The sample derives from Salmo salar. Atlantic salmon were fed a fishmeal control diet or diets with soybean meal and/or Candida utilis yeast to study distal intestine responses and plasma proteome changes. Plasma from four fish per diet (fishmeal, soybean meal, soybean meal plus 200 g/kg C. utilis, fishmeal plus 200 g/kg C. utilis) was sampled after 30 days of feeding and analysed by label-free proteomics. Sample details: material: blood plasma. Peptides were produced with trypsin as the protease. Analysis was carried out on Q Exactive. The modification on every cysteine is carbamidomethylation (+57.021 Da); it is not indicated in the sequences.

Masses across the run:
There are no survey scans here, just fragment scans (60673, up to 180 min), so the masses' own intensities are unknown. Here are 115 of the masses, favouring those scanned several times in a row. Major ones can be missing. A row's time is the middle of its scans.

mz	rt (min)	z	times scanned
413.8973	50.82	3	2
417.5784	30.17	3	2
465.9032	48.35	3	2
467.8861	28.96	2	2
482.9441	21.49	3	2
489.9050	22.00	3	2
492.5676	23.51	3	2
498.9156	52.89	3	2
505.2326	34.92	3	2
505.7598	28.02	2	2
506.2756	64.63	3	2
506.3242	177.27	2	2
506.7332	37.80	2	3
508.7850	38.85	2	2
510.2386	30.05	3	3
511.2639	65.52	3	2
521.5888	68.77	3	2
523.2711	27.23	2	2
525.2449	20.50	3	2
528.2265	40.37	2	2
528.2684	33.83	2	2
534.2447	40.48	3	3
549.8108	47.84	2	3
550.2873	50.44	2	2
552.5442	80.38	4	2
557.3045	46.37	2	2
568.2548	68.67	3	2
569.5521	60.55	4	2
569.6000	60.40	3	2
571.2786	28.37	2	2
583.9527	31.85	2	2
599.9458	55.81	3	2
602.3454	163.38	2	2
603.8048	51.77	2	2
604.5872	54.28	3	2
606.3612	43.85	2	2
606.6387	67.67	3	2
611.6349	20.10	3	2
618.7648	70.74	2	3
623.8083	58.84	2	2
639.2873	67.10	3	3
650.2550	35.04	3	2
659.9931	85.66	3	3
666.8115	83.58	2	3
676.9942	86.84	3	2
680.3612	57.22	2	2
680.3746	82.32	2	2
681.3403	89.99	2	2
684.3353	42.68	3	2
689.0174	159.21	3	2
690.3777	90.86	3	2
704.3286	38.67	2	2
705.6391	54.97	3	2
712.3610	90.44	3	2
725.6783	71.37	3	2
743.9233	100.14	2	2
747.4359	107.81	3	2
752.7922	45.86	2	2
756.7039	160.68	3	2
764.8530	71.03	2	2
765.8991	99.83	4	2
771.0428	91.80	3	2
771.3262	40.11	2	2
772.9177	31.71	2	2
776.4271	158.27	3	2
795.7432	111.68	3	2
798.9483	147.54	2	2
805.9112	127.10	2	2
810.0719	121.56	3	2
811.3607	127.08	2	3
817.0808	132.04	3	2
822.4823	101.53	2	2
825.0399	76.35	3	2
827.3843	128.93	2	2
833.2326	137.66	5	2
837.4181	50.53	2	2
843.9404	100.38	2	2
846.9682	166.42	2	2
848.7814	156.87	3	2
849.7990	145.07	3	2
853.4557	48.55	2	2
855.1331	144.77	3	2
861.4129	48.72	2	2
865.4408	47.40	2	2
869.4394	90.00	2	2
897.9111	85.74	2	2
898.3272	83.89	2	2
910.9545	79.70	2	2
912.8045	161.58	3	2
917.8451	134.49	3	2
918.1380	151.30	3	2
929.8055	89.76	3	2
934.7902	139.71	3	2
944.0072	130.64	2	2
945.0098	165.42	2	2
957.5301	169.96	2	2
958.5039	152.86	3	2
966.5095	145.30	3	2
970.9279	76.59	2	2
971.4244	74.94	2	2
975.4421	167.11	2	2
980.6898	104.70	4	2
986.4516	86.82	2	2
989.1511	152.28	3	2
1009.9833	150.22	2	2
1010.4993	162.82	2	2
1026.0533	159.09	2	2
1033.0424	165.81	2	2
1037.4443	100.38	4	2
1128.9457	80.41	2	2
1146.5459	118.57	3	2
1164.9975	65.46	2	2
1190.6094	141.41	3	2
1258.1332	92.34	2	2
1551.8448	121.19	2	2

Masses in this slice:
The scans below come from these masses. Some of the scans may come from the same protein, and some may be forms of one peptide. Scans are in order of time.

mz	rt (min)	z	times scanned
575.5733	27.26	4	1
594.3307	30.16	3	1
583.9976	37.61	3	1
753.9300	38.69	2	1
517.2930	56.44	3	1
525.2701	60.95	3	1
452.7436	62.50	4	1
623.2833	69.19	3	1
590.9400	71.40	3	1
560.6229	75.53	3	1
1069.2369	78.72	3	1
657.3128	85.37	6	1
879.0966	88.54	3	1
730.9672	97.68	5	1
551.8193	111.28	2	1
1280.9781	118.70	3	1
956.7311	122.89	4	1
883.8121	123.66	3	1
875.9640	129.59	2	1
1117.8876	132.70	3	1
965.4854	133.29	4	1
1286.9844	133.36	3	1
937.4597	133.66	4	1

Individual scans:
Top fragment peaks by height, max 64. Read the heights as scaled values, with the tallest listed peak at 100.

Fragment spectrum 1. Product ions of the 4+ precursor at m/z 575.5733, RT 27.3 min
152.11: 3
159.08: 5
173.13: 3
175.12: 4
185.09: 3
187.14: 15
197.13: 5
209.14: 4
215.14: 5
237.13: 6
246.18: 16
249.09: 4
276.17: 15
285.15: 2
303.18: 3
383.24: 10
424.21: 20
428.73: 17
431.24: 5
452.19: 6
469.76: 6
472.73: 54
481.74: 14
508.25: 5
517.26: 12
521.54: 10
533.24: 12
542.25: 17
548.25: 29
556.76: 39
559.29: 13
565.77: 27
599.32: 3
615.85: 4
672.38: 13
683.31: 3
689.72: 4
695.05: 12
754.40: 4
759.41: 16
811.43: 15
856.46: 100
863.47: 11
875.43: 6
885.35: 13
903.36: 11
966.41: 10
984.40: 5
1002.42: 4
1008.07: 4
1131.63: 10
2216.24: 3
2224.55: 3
Candidates: {"LTSSKDKAHVVFKPSLQQQR selected as M+2": "99%"}
Protein: Inter-alpha-trypsin inhibitor heavy chain H2 (LOC106609267, A0A1S3SG78)
Assigned peaks:
y1	175.12
a2	187.14
b2-H2O	197.13
b2	215.14
y2	303.18
y7²⁺	428.73
y3	431.24
y18⁴⁺	521.54
y4	559.29
y10²⁺	615.85
y5	672.38
y18³⁺	695.05
y6	759.41
y7	856.46
y9	1131.63

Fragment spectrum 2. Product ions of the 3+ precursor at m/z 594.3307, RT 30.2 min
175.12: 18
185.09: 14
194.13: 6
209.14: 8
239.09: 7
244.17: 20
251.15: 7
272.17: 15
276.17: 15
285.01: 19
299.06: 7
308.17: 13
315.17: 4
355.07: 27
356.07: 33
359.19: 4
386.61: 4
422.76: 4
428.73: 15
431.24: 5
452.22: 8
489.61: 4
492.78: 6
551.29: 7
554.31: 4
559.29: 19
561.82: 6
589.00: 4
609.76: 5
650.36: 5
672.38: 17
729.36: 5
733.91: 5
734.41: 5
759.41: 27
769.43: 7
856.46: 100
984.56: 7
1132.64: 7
Candidates: {"DKAHVVFKPSLQQQR": "99%"}
Protein: Inter-alpha-trypsin inhibitor heavy chain H2 (LOC106609267, A0A1S3SG78)
Assigned peaks:
y1	175.12
internal-PS	185.09
internal-FK	276.17
internal-AHV	308.17
b3	315.17
y7²⁺	428.73
y3	431.24
b4	452.22
y12³⁺	489.61
y8²⁺	492.78
b5	551.29
y4	559.29
b6	650.36
y5	672.38
y12²⁺	733.91
y12²⁺ isotope	734.41
y6	759.41
y13²⁺	769.43
y7	856.46
y8	984.56

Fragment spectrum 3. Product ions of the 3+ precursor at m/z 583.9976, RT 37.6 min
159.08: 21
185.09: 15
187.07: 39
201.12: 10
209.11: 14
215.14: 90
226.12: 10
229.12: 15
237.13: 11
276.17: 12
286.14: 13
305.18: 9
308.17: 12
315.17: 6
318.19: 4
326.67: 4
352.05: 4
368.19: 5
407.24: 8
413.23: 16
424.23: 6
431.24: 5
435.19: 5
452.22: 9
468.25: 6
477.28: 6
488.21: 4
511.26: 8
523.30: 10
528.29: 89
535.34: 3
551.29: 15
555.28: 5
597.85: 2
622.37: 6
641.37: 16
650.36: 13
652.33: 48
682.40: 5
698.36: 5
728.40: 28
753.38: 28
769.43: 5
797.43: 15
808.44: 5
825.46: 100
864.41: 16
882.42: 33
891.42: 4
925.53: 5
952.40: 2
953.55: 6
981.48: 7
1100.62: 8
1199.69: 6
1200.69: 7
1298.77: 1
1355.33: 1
Candidates: {"DKAHVVFKPSLPQQR": "99%"}
Protein: a variant or close relative of Inter-alpha-trypsin inhibitor heavy chain H2 (LOC106609267, A0A1S3SG78)
Assigned peaks:
internal-PS	185.09
internal-SL	201.12
internal-AH	209.11
b2-H2O	226.12
internal-HV	237.13
internal-FK	276.17
internal-AHV	308.17
b3	315.17
internal-AHVV	407.24
y7²⁺	413.23
a4	424.23
y3	431.24
b4	452.22
y8²⁺	477.28
y4-NH3	511.26
a5	523.30
y4	528.29
b5	551.29
a6	622.37
y5	641.37
b6	650.36
y6	728.40
a7	769.43
b7	797.43
y7	825.46
b8	925.53
y8	953.55
y9	1100.62
y10	1199.69
y10 isotope	1200.69
y11	1298.77

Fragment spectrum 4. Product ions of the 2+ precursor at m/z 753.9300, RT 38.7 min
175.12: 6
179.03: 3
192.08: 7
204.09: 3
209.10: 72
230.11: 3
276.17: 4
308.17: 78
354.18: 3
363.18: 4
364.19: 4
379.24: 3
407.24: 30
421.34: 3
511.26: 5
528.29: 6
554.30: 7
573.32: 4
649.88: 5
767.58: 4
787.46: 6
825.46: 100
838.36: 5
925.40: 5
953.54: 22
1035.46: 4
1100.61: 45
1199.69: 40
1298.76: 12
Against scan 3, this peptide measures about 243.13 Da lighter. Recurring here: scan 3's y4, y7, y8, y9, y10 and y11. Shifted by that mass: scan 3's b4 to 209.10 (b2 here), b5 to 308.17 (b3 here), b6 to 407.24 (b4 here), b7 to 554.30 (b5 here).
Candidates: {"AHVVFKPSLPQQR": "99%"}
Protein: a variant or close relative of Inter-alpha-trypsin inhibitor heavy chain H2 (LOC106609267, A0A1S3SG78)
Assigned peaks:
y1	175.12
b2	209.10
internal-FK	276.17
b3	308.17
internal-PQQ	354.18
a4	379.24
b4	407.24
y4-NH3	511.26
y4	528.29
b5	554.30
y11²⁺	649.88
y7	825.46
y8	953.54
y9	1100.61
y10	1199.69
y11	1298.76

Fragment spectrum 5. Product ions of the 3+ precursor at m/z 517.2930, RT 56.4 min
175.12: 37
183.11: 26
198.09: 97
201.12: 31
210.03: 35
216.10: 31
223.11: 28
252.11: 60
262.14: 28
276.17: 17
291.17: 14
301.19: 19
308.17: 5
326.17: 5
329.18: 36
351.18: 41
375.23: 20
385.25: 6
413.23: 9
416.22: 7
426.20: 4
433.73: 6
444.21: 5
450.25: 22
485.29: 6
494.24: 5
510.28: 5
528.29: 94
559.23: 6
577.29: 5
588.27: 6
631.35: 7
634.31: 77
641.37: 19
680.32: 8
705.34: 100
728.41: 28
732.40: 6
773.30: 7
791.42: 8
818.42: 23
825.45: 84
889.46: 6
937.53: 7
Relative to scan 4, this peptide measures about 43.01 Da heavier. The peaks in common include scan 4's y1, y4 and y7. Moved by the same mass: that scan's b2 to 252.11, b3 to 351.18, b4 to 450.25.
Candidates: {"[Carbamyl]-AHVVFKPSLPQQR": "85%"}
Protein: a variant or close relative of Inter-alpha-trypsin inhibitor heavy chain H2 (LOC106609267, A0A1S3SG78)
Assigned peaks:
y1	175.12
b2	252.11
b3	351.18
y7²⁺	413.23
b4	450.25
y4-H2O	510.28
y4	528.29
y5	641.37
y6	728.41
y7	825.45

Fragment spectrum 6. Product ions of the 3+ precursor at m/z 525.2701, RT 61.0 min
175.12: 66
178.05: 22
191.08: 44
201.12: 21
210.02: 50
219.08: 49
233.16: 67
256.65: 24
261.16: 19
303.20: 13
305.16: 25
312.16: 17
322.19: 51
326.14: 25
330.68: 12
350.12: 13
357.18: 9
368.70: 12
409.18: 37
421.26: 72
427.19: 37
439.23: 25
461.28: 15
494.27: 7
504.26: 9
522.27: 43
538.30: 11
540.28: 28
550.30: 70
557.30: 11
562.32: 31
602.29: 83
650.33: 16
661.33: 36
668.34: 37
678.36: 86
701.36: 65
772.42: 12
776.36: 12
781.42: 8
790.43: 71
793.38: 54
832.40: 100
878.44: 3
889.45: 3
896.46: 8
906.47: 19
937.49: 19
Candidates: {"TSHTIQLDQEVFR": "75%"}
Assigned peaks:
y1	175.12
y2-NH3	305.16
y2	322.19
b3	326.14
y5-H2O²⁺	330.68
internal-QLD	357.18
b4-H2O	409.18
y3	421.26
b4	427.19
internal-SHTI	439.23
b5-H2O	522.27
b5	540.28
y4	550.30
b6-H2O	650.33
y5-NH3	661.33
b6	668.34
y5	678.36
y6-NH3	776.36
b7	781.42
y6	793.38
b8-H2O	878.44
y7-NH3	889.45
b8	896.46
y7	906.47

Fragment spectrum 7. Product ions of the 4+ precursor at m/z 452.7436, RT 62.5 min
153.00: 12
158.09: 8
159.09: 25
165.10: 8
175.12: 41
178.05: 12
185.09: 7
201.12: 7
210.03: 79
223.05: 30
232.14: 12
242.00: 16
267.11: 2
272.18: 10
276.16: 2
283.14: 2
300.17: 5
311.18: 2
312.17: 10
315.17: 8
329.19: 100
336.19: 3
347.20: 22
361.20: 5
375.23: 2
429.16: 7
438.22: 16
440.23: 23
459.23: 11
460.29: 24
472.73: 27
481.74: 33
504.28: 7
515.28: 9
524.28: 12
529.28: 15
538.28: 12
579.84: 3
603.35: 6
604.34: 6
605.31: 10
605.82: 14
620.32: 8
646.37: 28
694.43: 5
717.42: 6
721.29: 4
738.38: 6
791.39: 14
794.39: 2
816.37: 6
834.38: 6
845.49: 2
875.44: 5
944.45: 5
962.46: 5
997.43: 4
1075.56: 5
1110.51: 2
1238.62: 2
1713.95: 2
Candidates: {"KLGFYEHSLYLQPGR": "99%"}
Protein: Inter-alpha-trypsin inhibitor heavy chain H2 (LOC106609267, A0A1S3SG78)
Assigned peaks:
y1-NH3	158.09
y3²⁺	165.10
y1	175.12
internal-SL	201.12
y2	232.14
internal-EH	267.11
internal-QPG	283.14
y3-H2O	311.18
y3-NH3	312.17
y3	329.19
b7²⁺	438.22
y4-NH3	440.23
b8-H2O²⁺	472.73
b8²⁺	481.74
b9-H2O²⁺	529.28
b9²⁺	538.28
b6	738.38
b7	875.44
b8-H2O	944.45
b9	1075.56
b10	1238.62

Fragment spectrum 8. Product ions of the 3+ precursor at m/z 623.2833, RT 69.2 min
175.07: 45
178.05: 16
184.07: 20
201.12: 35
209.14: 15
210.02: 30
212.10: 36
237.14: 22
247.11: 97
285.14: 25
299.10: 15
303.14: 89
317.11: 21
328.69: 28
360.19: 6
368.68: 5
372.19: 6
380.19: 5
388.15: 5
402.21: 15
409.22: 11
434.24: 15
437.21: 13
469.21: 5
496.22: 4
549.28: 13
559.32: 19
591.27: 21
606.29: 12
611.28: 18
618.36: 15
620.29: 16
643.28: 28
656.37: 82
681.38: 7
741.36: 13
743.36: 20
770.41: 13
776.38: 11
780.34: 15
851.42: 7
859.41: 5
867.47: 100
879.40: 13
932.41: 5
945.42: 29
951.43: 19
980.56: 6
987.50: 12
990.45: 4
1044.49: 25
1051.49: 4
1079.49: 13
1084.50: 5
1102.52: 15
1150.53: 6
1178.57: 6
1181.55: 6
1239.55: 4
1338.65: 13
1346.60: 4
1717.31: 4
Candidates: {"DSNAGELHVSDGHFVHF": "99%"}
Protein: Inter-alpha-trypsin inhibitor heavy chain H2 (LOC106609267, A0A1S3SG78)
Assigned peaks:
a2	175.07
y2-H2O	285.14
b3-H2O	299.10
y2	303.14
b3	317.11
y6²⁺	372.19
internal-ELH	380.19
b4	388.15
y3	402.21
internal-GELH	437.21
y4	549.28
y10²⁺	591.27
y6	743.36
y14²⁺	776.38
y8	945.42
y9	1044.49
y10	1181.55

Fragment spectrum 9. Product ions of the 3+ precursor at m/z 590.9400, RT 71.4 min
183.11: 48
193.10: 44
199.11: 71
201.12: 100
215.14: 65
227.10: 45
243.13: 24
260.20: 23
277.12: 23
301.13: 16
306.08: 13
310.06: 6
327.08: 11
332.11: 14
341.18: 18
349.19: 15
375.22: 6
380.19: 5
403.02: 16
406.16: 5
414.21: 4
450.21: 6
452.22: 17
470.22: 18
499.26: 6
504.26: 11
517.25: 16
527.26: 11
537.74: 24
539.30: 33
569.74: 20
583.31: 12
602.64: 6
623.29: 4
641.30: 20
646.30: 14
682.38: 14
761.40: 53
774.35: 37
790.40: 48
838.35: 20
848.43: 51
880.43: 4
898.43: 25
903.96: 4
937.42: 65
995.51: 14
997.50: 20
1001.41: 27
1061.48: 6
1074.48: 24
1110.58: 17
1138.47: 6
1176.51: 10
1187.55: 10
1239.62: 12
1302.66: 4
Candidates: {"IEFELHYQEMM[Oxidation]QR selected as M+1": "60%", "IEFELHYQEM[Oxidation]MQR selected as M+1": "10%"}
Too few site-determining ions to place the modification firmly.
Protein: Inter-alpha-trypsin inhibitor heavy chain H2 (LOC106609267, A0A1S3SG78), if the peptide is right
Assigned peaks (top candidate):
a2	215.14
b2	243.13
y3	450.21
y4-CH4SO	517.25
y8-CH4SO²⁺	537.74
y8²⁺	569.74
y5-CH4SO	646.30
y6-CH4SO	774.35
y6	838.35
y7-CH4SO	937.42
y7	1001.41
y8-CH4SO	1074.48
y8	1138.47
y9-CH4SO	1187.55

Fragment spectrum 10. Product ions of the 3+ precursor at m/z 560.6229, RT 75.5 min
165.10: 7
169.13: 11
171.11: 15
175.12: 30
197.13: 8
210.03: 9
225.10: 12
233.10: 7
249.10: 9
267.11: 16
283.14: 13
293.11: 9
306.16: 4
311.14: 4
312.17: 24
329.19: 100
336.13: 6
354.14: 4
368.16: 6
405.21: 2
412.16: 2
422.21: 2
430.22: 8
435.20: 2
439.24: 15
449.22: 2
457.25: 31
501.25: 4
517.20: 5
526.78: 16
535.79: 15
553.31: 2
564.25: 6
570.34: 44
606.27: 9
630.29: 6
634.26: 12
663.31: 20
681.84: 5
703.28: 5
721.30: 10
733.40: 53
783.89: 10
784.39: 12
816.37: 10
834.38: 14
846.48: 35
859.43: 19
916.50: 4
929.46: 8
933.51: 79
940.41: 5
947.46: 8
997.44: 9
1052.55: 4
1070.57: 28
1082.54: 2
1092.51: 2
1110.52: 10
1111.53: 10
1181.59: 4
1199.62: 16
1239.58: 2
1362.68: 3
Compared with scan 7, the neutral mass is about 128.10 Da lighter. Recurring here: that scan's y1, y3 and y3²⁺. Shifted by that mass: that scan's b9 to 947.46 (b8 here), b10 to 1110.52 (b9 here).
Candidates: {"LGFYEHSLYLQPGR": "99%"}
Protein: Inter-alpha-trypsin inhibitor heavy chain H2 (LOC106609267, A0A1S3SG78)
Assigned peaks:
y3²⁺	165.10
b2	171.11
y1	175.12
internal-HS	225.10
internal-EH-H2O	249.10
internal-EH	267.11
internal-FY-CO	283.14
internal-YE	293.11
internal-FY	311.14
y3-NH3	312.17
y3	329.19
internal-EHS-H2O	336.13
internal-EHS	354.14
internal-GFY	368.16
internal-YLQ	405.21
y4-H2O	439.24
y4	457.25
internal-HSLY	501.25
internal-YEHS	517.20
y9-H2O²⁺	526.78
y9²⁺	535.79
y5-NH3	553.31
y5	570.34
y11²⁺	681.84
y6	733.40
y13²⁺	783.89
y13²⁺ isotope	784.39
b7-H2O	816.37
b7	834.38
y7	846.48
y8-NH3	916.50
b8-H2O	929.46
y8	933.51
b8	947.46
y9-H2O	1052.55
y9	1070.57
b9-H2O	1092.51
b9	1110.52
b9 isotope	1111.53
y10	1199.62
y11	1362.68

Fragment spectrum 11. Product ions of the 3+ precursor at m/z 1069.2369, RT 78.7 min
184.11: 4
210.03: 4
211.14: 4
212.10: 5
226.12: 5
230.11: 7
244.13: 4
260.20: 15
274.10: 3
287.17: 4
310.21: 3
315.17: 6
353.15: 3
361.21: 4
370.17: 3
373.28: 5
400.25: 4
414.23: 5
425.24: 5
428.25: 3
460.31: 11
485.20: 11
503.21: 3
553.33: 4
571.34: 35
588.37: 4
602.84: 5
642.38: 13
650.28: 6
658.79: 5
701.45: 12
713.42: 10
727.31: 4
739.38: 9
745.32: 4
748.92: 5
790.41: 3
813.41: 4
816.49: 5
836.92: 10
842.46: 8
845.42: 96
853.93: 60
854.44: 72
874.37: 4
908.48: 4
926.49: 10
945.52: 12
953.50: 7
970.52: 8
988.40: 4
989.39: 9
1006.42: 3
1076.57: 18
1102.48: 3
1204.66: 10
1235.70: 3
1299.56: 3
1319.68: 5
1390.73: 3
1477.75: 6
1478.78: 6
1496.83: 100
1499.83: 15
Candidates: unknown

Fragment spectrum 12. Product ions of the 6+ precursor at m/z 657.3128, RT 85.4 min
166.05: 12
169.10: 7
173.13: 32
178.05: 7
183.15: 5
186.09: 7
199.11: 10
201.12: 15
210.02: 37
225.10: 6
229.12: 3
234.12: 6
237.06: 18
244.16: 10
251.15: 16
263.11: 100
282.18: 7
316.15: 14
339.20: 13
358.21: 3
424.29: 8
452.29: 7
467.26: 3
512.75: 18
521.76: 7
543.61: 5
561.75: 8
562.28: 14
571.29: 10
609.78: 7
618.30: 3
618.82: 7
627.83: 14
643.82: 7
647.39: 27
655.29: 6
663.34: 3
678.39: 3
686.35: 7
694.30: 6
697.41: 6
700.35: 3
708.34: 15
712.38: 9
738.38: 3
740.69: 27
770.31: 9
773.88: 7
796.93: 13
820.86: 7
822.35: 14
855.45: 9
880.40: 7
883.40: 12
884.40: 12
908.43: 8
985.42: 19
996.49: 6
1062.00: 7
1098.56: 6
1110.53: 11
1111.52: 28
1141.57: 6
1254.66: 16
Candidates: {"ANSQDMETFKTEVHVPPGSKIEFELHYQEMMQR selected as M+2": "85%"}
Protein: Inter-alpha-trypsin inhibitor heavy chain H2 (LOC106609267, A0A1S3SG78)
Assigned peaks:
b2	186.09
y8²⁺	561.75
y9-NH3²⁺	609.78
y5	694.30
y17³⁺	708.34
y18³⁺	740.69
y12²⁺	820.86
y6	822.35
y7	985.42
y17²⁺	1062.00
y18²⁺	1110.53

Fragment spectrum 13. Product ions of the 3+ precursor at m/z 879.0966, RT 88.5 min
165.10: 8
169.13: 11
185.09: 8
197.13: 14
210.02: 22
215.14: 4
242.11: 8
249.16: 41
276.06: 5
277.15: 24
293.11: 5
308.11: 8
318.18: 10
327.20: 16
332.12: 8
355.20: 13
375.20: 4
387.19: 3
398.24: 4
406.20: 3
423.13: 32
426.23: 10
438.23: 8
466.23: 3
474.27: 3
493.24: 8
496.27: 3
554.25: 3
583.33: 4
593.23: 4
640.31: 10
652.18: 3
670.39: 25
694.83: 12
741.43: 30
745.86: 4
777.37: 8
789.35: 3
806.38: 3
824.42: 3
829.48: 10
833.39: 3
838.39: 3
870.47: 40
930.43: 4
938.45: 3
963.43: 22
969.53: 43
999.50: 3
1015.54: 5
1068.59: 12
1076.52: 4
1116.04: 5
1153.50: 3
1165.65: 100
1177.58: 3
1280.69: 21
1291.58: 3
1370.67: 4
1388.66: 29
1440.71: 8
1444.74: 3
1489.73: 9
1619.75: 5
Candidates: {"IYEPSGIASVETPNTLGEHFSGMAK": "90%"}
Protein: Inter-alpha-trypsin inhibitor heavy chain H2 (LOC106609267, A0A1S3SG78)
Assigned peaks:
internal-PSG	242.11
a2	249.16
b2	277.15
internal-PSGI	355.20
b3	406.20
internal-PNTL	426.23
y5	493.24
y6	640.31
y13²⁺	694.83
y7	777.37
y18²⁺	938.45
y9	963.43
b10-H2O	999.50
y10	1076.52
y11	1177.58
y13-H2O	1370.67
y13	1388.66
b14-H2O	1440.71
y14	1489.73

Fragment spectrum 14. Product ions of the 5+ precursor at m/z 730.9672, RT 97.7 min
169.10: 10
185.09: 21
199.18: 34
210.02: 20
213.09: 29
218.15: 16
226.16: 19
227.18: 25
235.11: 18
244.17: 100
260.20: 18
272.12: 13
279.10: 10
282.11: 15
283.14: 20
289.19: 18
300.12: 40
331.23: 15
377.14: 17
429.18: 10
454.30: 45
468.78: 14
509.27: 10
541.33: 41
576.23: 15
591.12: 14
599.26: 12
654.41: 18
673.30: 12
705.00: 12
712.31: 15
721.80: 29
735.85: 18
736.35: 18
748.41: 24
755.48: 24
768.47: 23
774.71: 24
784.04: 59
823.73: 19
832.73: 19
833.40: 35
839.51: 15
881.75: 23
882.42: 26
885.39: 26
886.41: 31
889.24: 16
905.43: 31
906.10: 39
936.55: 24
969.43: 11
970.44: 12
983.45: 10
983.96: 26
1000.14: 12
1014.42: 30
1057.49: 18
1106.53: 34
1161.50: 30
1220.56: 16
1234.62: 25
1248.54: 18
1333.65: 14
Candidates: {"YDVLRDSNAGELHVSDGHFVHFFAPANLSPLPK selected as M+1": "99%"}
Protein: Inter-alpha-trypsin inhibitor heavy chain H2 (LOC106609267, A0A1S3SG78)
Assigned peaks:
y2-H2O	226.16
y2	244.17
b2	279.10
internal-PAN	283.14
y4	454.30
y9²⁺	468.78
y5	541.33
y6	654.41
b19³⁺	705.00
b13²⁺	735.85
b13²⁺ isotope	736.35
b22³⁺	832.73
b23³⁺	881.75
b16²⁺	886.41
b24³⁺	905.43
y9	936.55
b18²⁺	983.45
b18²⁺ isotope	983.96
b20²⁺	1106.53
b11	1220.56
b12	1333.65

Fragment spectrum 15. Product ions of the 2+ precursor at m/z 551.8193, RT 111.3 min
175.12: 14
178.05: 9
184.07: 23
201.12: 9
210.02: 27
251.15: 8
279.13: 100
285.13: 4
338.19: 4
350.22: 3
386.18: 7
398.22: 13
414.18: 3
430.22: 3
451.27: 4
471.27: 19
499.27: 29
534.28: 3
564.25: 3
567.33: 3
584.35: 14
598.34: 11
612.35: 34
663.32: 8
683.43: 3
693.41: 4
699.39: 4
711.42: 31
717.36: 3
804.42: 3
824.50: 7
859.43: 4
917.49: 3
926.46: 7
Candidates: {"LTFHIVLPY": "98%"}
Protein: Selenoprotein Pb (selenop2, A0A1S3LYL7)
Assigned peaks:
internal-HI	251.15
y2	279.13
internal-FH	285.13
internal-HIV	350.22
internal-TFH	386.18
internal-FHI	398.22
a4	471.27
b4	499.27
a5	584.35
b5	612.35
a6	683.43
b6-H2O	693.41
b6	711.42
b7	824.50

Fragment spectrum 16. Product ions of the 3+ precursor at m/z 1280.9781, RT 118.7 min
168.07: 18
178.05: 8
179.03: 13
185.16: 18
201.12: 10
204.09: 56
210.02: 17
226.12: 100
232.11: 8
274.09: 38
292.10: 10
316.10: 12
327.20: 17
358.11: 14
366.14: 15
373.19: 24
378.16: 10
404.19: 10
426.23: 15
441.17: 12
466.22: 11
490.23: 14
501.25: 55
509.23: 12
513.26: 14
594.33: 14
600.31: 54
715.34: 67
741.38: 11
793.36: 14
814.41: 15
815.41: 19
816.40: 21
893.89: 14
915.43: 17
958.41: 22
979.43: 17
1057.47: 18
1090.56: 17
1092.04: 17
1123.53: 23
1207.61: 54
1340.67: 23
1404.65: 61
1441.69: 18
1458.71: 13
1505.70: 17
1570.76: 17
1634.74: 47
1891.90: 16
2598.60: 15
Candidates: {"LVPQFQVDVYIYEPSGIASVETPNTLGEHFSGM[Oxidation]AK selected as M+1": "55%"}
Protein: Inter-alpha-trypsin inhibitor heavy chain H2 (LOC106609267, A0A1S3SG78), if the peptide is right
Assigned peaks:
a2	185.16
y2-NH3	201.12
internal-PQF	373.19
internal-DVY	378.16
y4-H2O	404.19
internal-PNTL	426.23
y9²⁺	490.23
internal-PQFQ	501.25
y5	509.23
internal-PSGIAS	513.26
internal-PQFQV	600.31
internal-PQFQVD	715.34
y7	793.36
y9-CH4SO	915.43
y9	979.43
y22²⁺	1123.53
y13	1404.65
y14	1505.70
y15	1634.74
y18	1891.90

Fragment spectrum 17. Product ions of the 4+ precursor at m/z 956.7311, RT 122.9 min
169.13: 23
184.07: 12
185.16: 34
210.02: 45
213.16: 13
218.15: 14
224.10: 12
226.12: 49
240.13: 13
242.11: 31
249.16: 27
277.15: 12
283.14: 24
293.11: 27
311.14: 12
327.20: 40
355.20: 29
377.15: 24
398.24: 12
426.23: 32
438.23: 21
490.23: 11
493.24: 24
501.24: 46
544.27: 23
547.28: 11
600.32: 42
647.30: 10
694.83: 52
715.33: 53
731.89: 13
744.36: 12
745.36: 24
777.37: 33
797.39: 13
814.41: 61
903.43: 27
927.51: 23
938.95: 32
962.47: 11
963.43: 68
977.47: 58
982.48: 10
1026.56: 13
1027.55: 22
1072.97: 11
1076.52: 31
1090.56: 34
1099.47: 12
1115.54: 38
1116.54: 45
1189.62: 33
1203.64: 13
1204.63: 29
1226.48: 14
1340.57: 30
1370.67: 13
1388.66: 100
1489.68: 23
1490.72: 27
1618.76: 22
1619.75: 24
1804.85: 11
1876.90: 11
Compared with scan 13, the neutral mass is about 1188.63 Da heavier. Shared peaks include that scan's y5, y7, y9, y10, y13 and y13²⁺.
Candidates: {"LVPQFQVDVYIYEPSGIASVETPNTLGEHFSGMAK": "90%"}
Protein: Inter-alpha-trypsin inhibitor heavy chain H2 (LOC106609267, A0A1S3SG78)
Assigned peaks:
a2	185.16
b2	213.16
y2	218.15
internal-PSG-H2O	224.10
internal-PSG	242.11
internal-PSGI	355.20
internal-PNTL	426.23
internal-FQVD	490.23
y5	493.24
internal-PQFQ	501.24
internal-PQFQV	600.32
y13²⁺	694.83
y14²⁺	745.36
y7	777.37
y9	963.43
b9	1026.56
y10	1076.52
y22²⁺	1115.54
b10	1189.62
y13	1388.66
y15	1618.76
y15 isotope	1619.75
y17	1804.85

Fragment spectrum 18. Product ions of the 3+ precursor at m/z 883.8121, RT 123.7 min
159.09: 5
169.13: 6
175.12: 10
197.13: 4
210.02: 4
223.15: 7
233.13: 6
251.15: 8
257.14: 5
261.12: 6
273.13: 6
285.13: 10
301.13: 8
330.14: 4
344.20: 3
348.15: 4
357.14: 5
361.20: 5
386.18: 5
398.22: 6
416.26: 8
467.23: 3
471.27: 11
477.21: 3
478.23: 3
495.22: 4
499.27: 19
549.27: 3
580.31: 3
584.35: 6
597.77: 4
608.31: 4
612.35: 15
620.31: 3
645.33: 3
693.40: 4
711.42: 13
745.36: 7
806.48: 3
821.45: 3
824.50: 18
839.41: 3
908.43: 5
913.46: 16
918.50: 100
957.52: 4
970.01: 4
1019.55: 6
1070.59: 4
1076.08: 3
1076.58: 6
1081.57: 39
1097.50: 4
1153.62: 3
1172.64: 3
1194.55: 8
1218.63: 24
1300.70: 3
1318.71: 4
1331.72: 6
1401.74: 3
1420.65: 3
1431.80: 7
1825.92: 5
Relative to scan 15, this peptide measures about 1546.79 Da heavier. Recurring here: that scan's b4, b5, b6 and b7. Shifted by that mass: scan 15's y2 to 1825.92 (y15 here).
Candidates: {"LTFHIVLPYSFLHYPYIEAAVR": "99%"}
Protein: Selenoprotein Pb (selenop2, A0A1S3LYL7)
Assigned peaks:
y1	175.12
b2-H2O	197.13
internal-HI-CO	223.15
internal-PY-CO	233.13
internal-HI	251.15
internal-FH-CO	257.14
internal-PY	261.12
internal-HY-CO	273.13
internal-FH	285.13
internal-HY	301.13
internal-PYS-H2O	330.14
b3-H2O	344.20
internal-PYS	348.15
internal-TFH	386.18
internal-FHI	398.22
y4	416.26
a4	471.27
internal-PYSF	495.22
b4	499.27
a5	584.35
internal-PYSFL	608.31
b5	612.35
internal-PYIEAA	645.33
b6-H2O	693.40
b6	711.42
internal-PYSFLH	745.36
y7	821.45
b7	824.50
y15²⁺	913.46
y8	918.50
y16²⁺	970.01
y17²⁺	1019.55
y18²⁺	1076.08
y18²⁺ isotope	1076.58
y9	1081.57
y10	1218.63
b11-H2O	1300.70
b11	1318.71
y11	1331.72
b12	1431.80
y15	1825.92

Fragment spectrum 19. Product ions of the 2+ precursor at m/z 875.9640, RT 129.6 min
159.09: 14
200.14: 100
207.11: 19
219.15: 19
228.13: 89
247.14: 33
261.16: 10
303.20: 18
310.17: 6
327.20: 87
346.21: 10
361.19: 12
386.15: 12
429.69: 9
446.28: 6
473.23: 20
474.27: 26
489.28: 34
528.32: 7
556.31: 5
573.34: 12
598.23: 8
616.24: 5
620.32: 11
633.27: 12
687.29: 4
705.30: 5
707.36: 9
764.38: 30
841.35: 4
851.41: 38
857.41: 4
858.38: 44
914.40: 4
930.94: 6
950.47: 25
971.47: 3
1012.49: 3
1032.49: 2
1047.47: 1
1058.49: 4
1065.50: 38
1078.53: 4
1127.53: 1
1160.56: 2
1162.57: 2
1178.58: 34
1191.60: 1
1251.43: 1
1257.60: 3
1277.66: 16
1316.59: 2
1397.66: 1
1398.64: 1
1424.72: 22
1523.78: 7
Candidates: {"NIVFVIDVSGSMWGVK": "99%"}
Protein: Inter-alpha-trypsin inhibitor heavy chain H2 (LOC106609267, A0A1S3SG78)
Assigned peaks:
immonium W	159.09
a2	200.14
internal-VF-CO	219.15
b2	228.13
internal-VF	247.14
y3	303.20
b3-NH3	310.17
b3	327.20
internal-VFV	346.21
a4	446.28
b4	474.27
y4	489.28
b5-NH3	556.31
b5	573.34
y5	620.32
y6	707.36
y7	764.38
y8	851.41
y9	950.47
y10	1065.50
y11-H2O	1160.56
y11	1178.58
y12	1277.66
y13	1424.72
y14	1523.78

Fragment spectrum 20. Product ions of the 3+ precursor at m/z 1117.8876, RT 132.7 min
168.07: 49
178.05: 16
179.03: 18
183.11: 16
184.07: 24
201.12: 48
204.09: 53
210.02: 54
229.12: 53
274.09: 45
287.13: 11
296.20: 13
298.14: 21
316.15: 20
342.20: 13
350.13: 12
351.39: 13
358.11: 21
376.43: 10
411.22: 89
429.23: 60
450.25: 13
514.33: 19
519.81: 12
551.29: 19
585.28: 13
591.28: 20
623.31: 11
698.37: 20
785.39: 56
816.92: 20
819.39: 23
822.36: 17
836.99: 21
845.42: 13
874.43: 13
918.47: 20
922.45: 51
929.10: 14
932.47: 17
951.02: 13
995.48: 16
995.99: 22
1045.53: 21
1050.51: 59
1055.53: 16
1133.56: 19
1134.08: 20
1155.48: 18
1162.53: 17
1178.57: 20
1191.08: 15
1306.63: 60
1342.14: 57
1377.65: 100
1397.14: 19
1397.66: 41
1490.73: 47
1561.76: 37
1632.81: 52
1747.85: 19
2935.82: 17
Candidates: {"LDLSLQTEADYLELDAALAQQQHSFTGFAR": "99%"}
Protein: a variant or close relative of Inter-alpha-trypsin inhibitor heavy chain H2 (LOC106609267, A0A1S3SG78)
Assigned peaks:
a2	201.12
b2	229.12
internal-DLS-H2O	298.14
internal-DLS	316.15
b3	342.20
internal-ADY	350.13
b4-H2O	411.22
b4	429.23
y4	450.25
y5	551.29
y6	698.37
y7	785.39
y15²⁺	816.92
y16²⁺	874.43
y8	922.45
y18²⁺	995.48
y18²⁺ isotope	995.99
y9	1050.51
y20²⁺	1133.56
y10	1178.57
y21²⁺	1191.08
y11	1306.63
y12	1377.65
y25-NH3²⁺	1397.14
y25-NH3²⁺ isotope	1397.66
y13	1490.73
y14	1561.76
y15	1632.81
y16	1747.85

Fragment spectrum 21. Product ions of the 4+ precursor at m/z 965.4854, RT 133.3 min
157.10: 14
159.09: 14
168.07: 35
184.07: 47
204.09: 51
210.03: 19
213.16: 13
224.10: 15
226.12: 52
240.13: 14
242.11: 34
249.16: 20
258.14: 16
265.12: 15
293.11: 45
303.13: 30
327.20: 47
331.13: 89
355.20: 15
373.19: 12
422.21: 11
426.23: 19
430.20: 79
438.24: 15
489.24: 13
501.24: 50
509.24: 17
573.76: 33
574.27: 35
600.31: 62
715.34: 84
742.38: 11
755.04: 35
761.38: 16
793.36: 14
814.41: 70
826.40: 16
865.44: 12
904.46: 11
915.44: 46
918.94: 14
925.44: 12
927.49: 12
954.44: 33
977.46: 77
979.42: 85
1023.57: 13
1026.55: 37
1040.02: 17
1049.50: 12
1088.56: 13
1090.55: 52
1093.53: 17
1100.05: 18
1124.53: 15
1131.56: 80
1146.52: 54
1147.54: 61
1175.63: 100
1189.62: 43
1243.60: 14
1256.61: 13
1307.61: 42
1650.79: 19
Candidates: {"LVPQFQVDVYIYEPSGIASVETLNTLGEHFSGM[Oxidation]AK selected as M+3": "90%"}
Protein: a variant or close relative of Inter-alpha-trypsin inhibitor heavy chain H2 (LOC106609267, A0A1S3SG78)
Assigned peaks:
b2	213.16
internal-PSG-H2O	224.10
internal-SGI-H2O	240.13
internal-PSG	242.11
internal-SGI	258.14
internal-PSGI	355.20
internal-PQF	373.19
y4	422.21
internal-PSGIA	426.23
internal-PQFQ	501.24
y5	509.24
internal-PQFQV	600.31
internal-PQFQVD	715.34
y14²⁺	761.38
y7	793.36
y9-CH4SO	915.44
y17²⁺	918.94
b8	927.49
y18²⁺	954.44
y9	979.42
b9	1026.55
y22²⁺	1131.56
b10	1189.62
y12-CH4SO	1243.60
y12	1307.61
y15	1650.79

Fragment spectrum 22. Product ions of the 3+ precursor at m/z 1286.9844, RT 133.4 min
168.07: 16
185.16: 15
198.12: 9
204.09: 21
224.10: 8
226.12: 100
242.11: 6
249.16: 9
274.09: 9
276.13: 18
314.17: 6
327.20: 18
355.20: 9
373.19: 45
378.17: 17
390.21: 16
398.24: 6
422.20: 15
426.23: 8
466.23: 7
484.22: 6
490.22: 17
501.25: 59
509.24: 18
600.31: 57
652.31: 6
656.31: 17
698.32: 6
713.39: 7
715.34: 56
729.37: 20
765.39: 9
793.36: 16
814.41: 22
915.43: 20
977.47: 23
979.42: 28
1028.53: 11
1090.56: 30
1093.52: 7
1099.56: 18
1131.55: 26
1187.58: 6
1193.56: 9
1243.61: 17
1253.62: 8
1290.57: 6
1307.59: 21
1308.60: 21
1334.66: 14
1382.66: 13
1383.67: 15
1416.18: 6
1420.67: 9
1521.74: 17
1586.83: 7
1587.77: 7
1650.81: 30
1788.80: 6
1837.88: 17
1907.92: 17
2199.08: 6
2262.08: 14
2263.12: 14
Candidates: {"LVPQFQVDVYIYEPSGIASVETLNTLGEHFSGM[Oxidation]AK selected as M+3": "90%"}
Protein: a variant or close relative of Inter-alpha-trypsin inhibitor heavy chain H2 (LOC106609267, A0A1S3SG78)
Assigned peaks:
a2	185.16
internal-PSG-H2O	224.10
internal-PSG	242.11
internal-PSGI	355.20
internal-PQF	373.19
internal-DVY	378.17
y4	422.20
internal-PSGIA	426.23
y9²⁺	490.22
internal-PQFQ	501.25
y5	509.24
internal-PQFQV	600.31
y6	656.31
b6	713.39
internal-PQFQVD	715.34
y7-CH4SO	729.37
y7	793.36
y9-CH4SO	915.43
y9	979.42
y22-CH4SO²⁺	1099.56
y22²⁺	1131.55
y23-NH3²⁺	1187.58
y11	1193.56
y12-NH3	1290.57
y12	1307.59
y12 isotope	1308.60
y13	1420.67
y14	1521.74
y15	1650.81
y18	1907.92
y22	2262.08

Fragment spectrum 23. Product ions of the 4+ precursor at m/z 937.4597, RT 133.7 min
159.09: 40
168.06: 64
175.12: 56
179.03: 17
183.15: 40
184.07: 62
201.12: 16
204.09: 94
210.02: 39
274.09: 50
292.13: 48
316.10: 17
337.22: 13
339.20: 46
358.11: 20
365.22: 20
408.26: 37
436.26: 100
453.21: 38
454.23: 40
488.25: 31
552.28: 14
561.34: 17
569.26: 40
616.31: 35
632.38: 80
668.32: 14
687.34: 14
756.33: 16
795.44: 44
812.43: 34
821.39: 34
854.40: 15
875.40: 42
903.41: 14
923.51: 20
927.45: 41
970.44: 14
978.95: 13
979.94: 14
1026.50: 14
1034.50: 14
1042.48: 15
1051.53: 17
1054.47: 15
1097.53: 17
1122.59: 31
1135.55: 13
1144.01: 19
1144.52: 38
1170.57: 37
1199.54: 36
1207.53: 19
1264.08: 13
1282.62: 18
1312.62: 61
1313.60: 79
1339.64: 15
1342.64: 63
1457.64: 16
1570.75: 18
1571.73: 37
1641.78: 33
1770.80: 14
Candidates: {"APPGIPVYQQAPLQDDVWEALDGDKDDFLVYDR selected as M+1": "99%"}
Protein: Selenoprotein Pb (selenop2, A0A1S3LYL7)
Assigned peaks:
immonium W	159.09
y1	175.12
internal-YQ	292.13
internal-PLQ	339.20
internal-PPGI	365.22
a5	408.26
b5	436.26
y3	453.21
internal-PLQD	454.23
internal-PVYQ	488.25
y4	552.28
internal-PPGIPV	561.34
internal-PLQDD	569.26
internal-PVYQQ	616.31
b7	632.38
internal-PLQDDV	668.32
internal-PVYQQA	687.34
b8	795.44
y6	812.43
y14²⁺	821.39
y22³⁺	875.40
b9	923.51
y7	927.45
y16-NH3²⁺	970.44
y16²⁺	978.95
y8	1042.48
b11	1122.59
y9	1170.57
y20²⁺	1207.53
y21²⁺	1264.08
y22²⁺	1312.62
y23-NH3²⁺	1339.64
y11	1342.64
y12	1457.64
y13	1570.75
y14	1641.78
y15	1770.80

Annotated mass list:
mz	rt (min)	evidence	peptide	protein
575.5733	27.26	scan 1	LTSSKDKAHVVFKPSLQQQR selected as M+2	Inter-alpha-trypsin inhibitor heavy chain H2 (A0A1S3SG78)
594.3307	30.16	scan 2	DKAHVVFKPSLQQQR	Inter-alpha-trypsin inhibitor heavy chain H2 (A0A1S3SG78)
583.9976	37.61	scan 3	DKAHVVFKPSLPQQR	a variant or close relative of Inter-alpha-trypsin inhibitor heavy chain H2 (A0A1S3SG78)
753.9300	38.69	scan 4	AHVVFKPSLPQQR	a variant or close relative of Inter-alpha-trypsin inhibitor heavy chain H2 (A0A1S3SG78)
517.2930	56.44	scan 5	[Carbamyl]-AHVVFKPSLPQQR	a variant or close relative of Inter-alpha-trypsin inhibitor heavy chain H2 (A0A1S3SG78)
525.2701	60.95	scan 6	TSHTIQLDQEVFR (uncertain)	-
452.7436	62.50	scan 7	KLGFYEHSLYLQPGR	Inter-alpha-trypsin inhibitor heavy chain H2 (A0A1S3SG78)
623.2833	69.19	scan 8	DSNAGELHVSDGHFVHF	Inter-alpha-trypsin inhibitor heavy chain H2 (A0A1S3SG78)
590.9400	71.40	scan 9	IEFELHYQEMM[Oxidation]QR selected as M+1 (uncertain)	Inter-alpha-trypsin inhibitor heavy chain H2 (A0A1S3SG78), if the peptide is right
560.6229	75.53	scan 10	LGFYEHSLYLQPGR	Inter-alpha-trypsin inhibitor heavy chain H2 (A0A1S3SG78)
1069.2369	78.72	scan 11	unassigned	-
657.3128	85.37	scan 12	ANSQDMETFKTEVHVPPGSKIEFELHYQEMMQR selected as M+2	Inter-alpha-trypsin inhibitor heavy chain H2 (A0A1S3SG78)
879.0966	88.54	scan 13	IYEPSGIASVETPNTLGEHFSGMAK	Inter-alpha-trypsin inhibitor heavy chain H2 (A0A1S3SG78)
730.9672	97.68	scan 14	YDVLRDSNAGELHVSDGHFVHFFAPANLSPLPK selected as M+1	Inter-alpha-trypsin inhibitor heavy chain H2 (A0A1S3SG78)
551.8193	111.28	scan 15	LTFHIVLPY	selenop2
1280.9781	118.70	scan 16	LVPQFQVDVYIYEPSGIASVETPNTLGEHFSGM[Oxidation]AK selected as M+1 (uncertain)	Inter-alpha-trypsin inhibitor heavy chain H2 (A0A1S3SG78), if the peptide is right
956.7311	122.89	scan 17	LVPQFQVDVYIYEPSGIASVETPNTLGEHFSGMAK	Inter-alpha-trypsin inhibitor heavy chain H2 (A0A1S3SG78)
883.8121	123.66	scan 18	LTFHIVLPYSFLHYPYIEAAVR	selenop2
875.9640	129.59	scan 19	NIVFVIDVSGSMWGVK	Inter-alpha-trypsin inhibitor heavy chain H2 (A0A1S3SG78)
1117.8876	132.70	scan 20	LDLSLQTEADYLELDAALAQQQHSFTGFAR	a variant or close relative of Inter-alpha-trypsin inhibitor heavy chain H2 (A0A1S3SG78)
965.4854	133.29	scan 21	LVPQFQVDVYIYEPSGIASVETLNTLGEHFSGM[Oxidation]AK selected as M+3	a variant or close relative of Inter-alpha-trypsin inhibitor heavy chain H2 (A0A1S3SG78)
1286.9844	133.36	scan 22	LVPQFQVDVYIYEPSGIASVETLNTLGEHFSGM[Oxidation]AK selected as M+3	a variant or close relative of Inter-alpha-trypsin inhibitor heavy chain H2 (A0A1S3SG78)
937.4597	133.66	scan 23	APPGIPVYQQAPLQDDVWEALDGDKDDFLVYDR selected as M+1	selenop2

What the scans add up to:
- Scans 1, 2, 3, 4, 5, 7, 8, 10, 12, 13, 14, 17, 19, 20, 21 and 22: 14 peptides of Inter-alpha-trypsin inhibitor heavy chain H2 (LOC106609267, A0A1S3SG78) or of its close relatives. Scans 9 and 16 may belong here too.
- Scans 15, 18 and 23: 3 peptides of Selenoprotein Pb (selenop2, A0A1S3LYL7). These scans cover residues 115-147 and 151-172 of its 277 residues.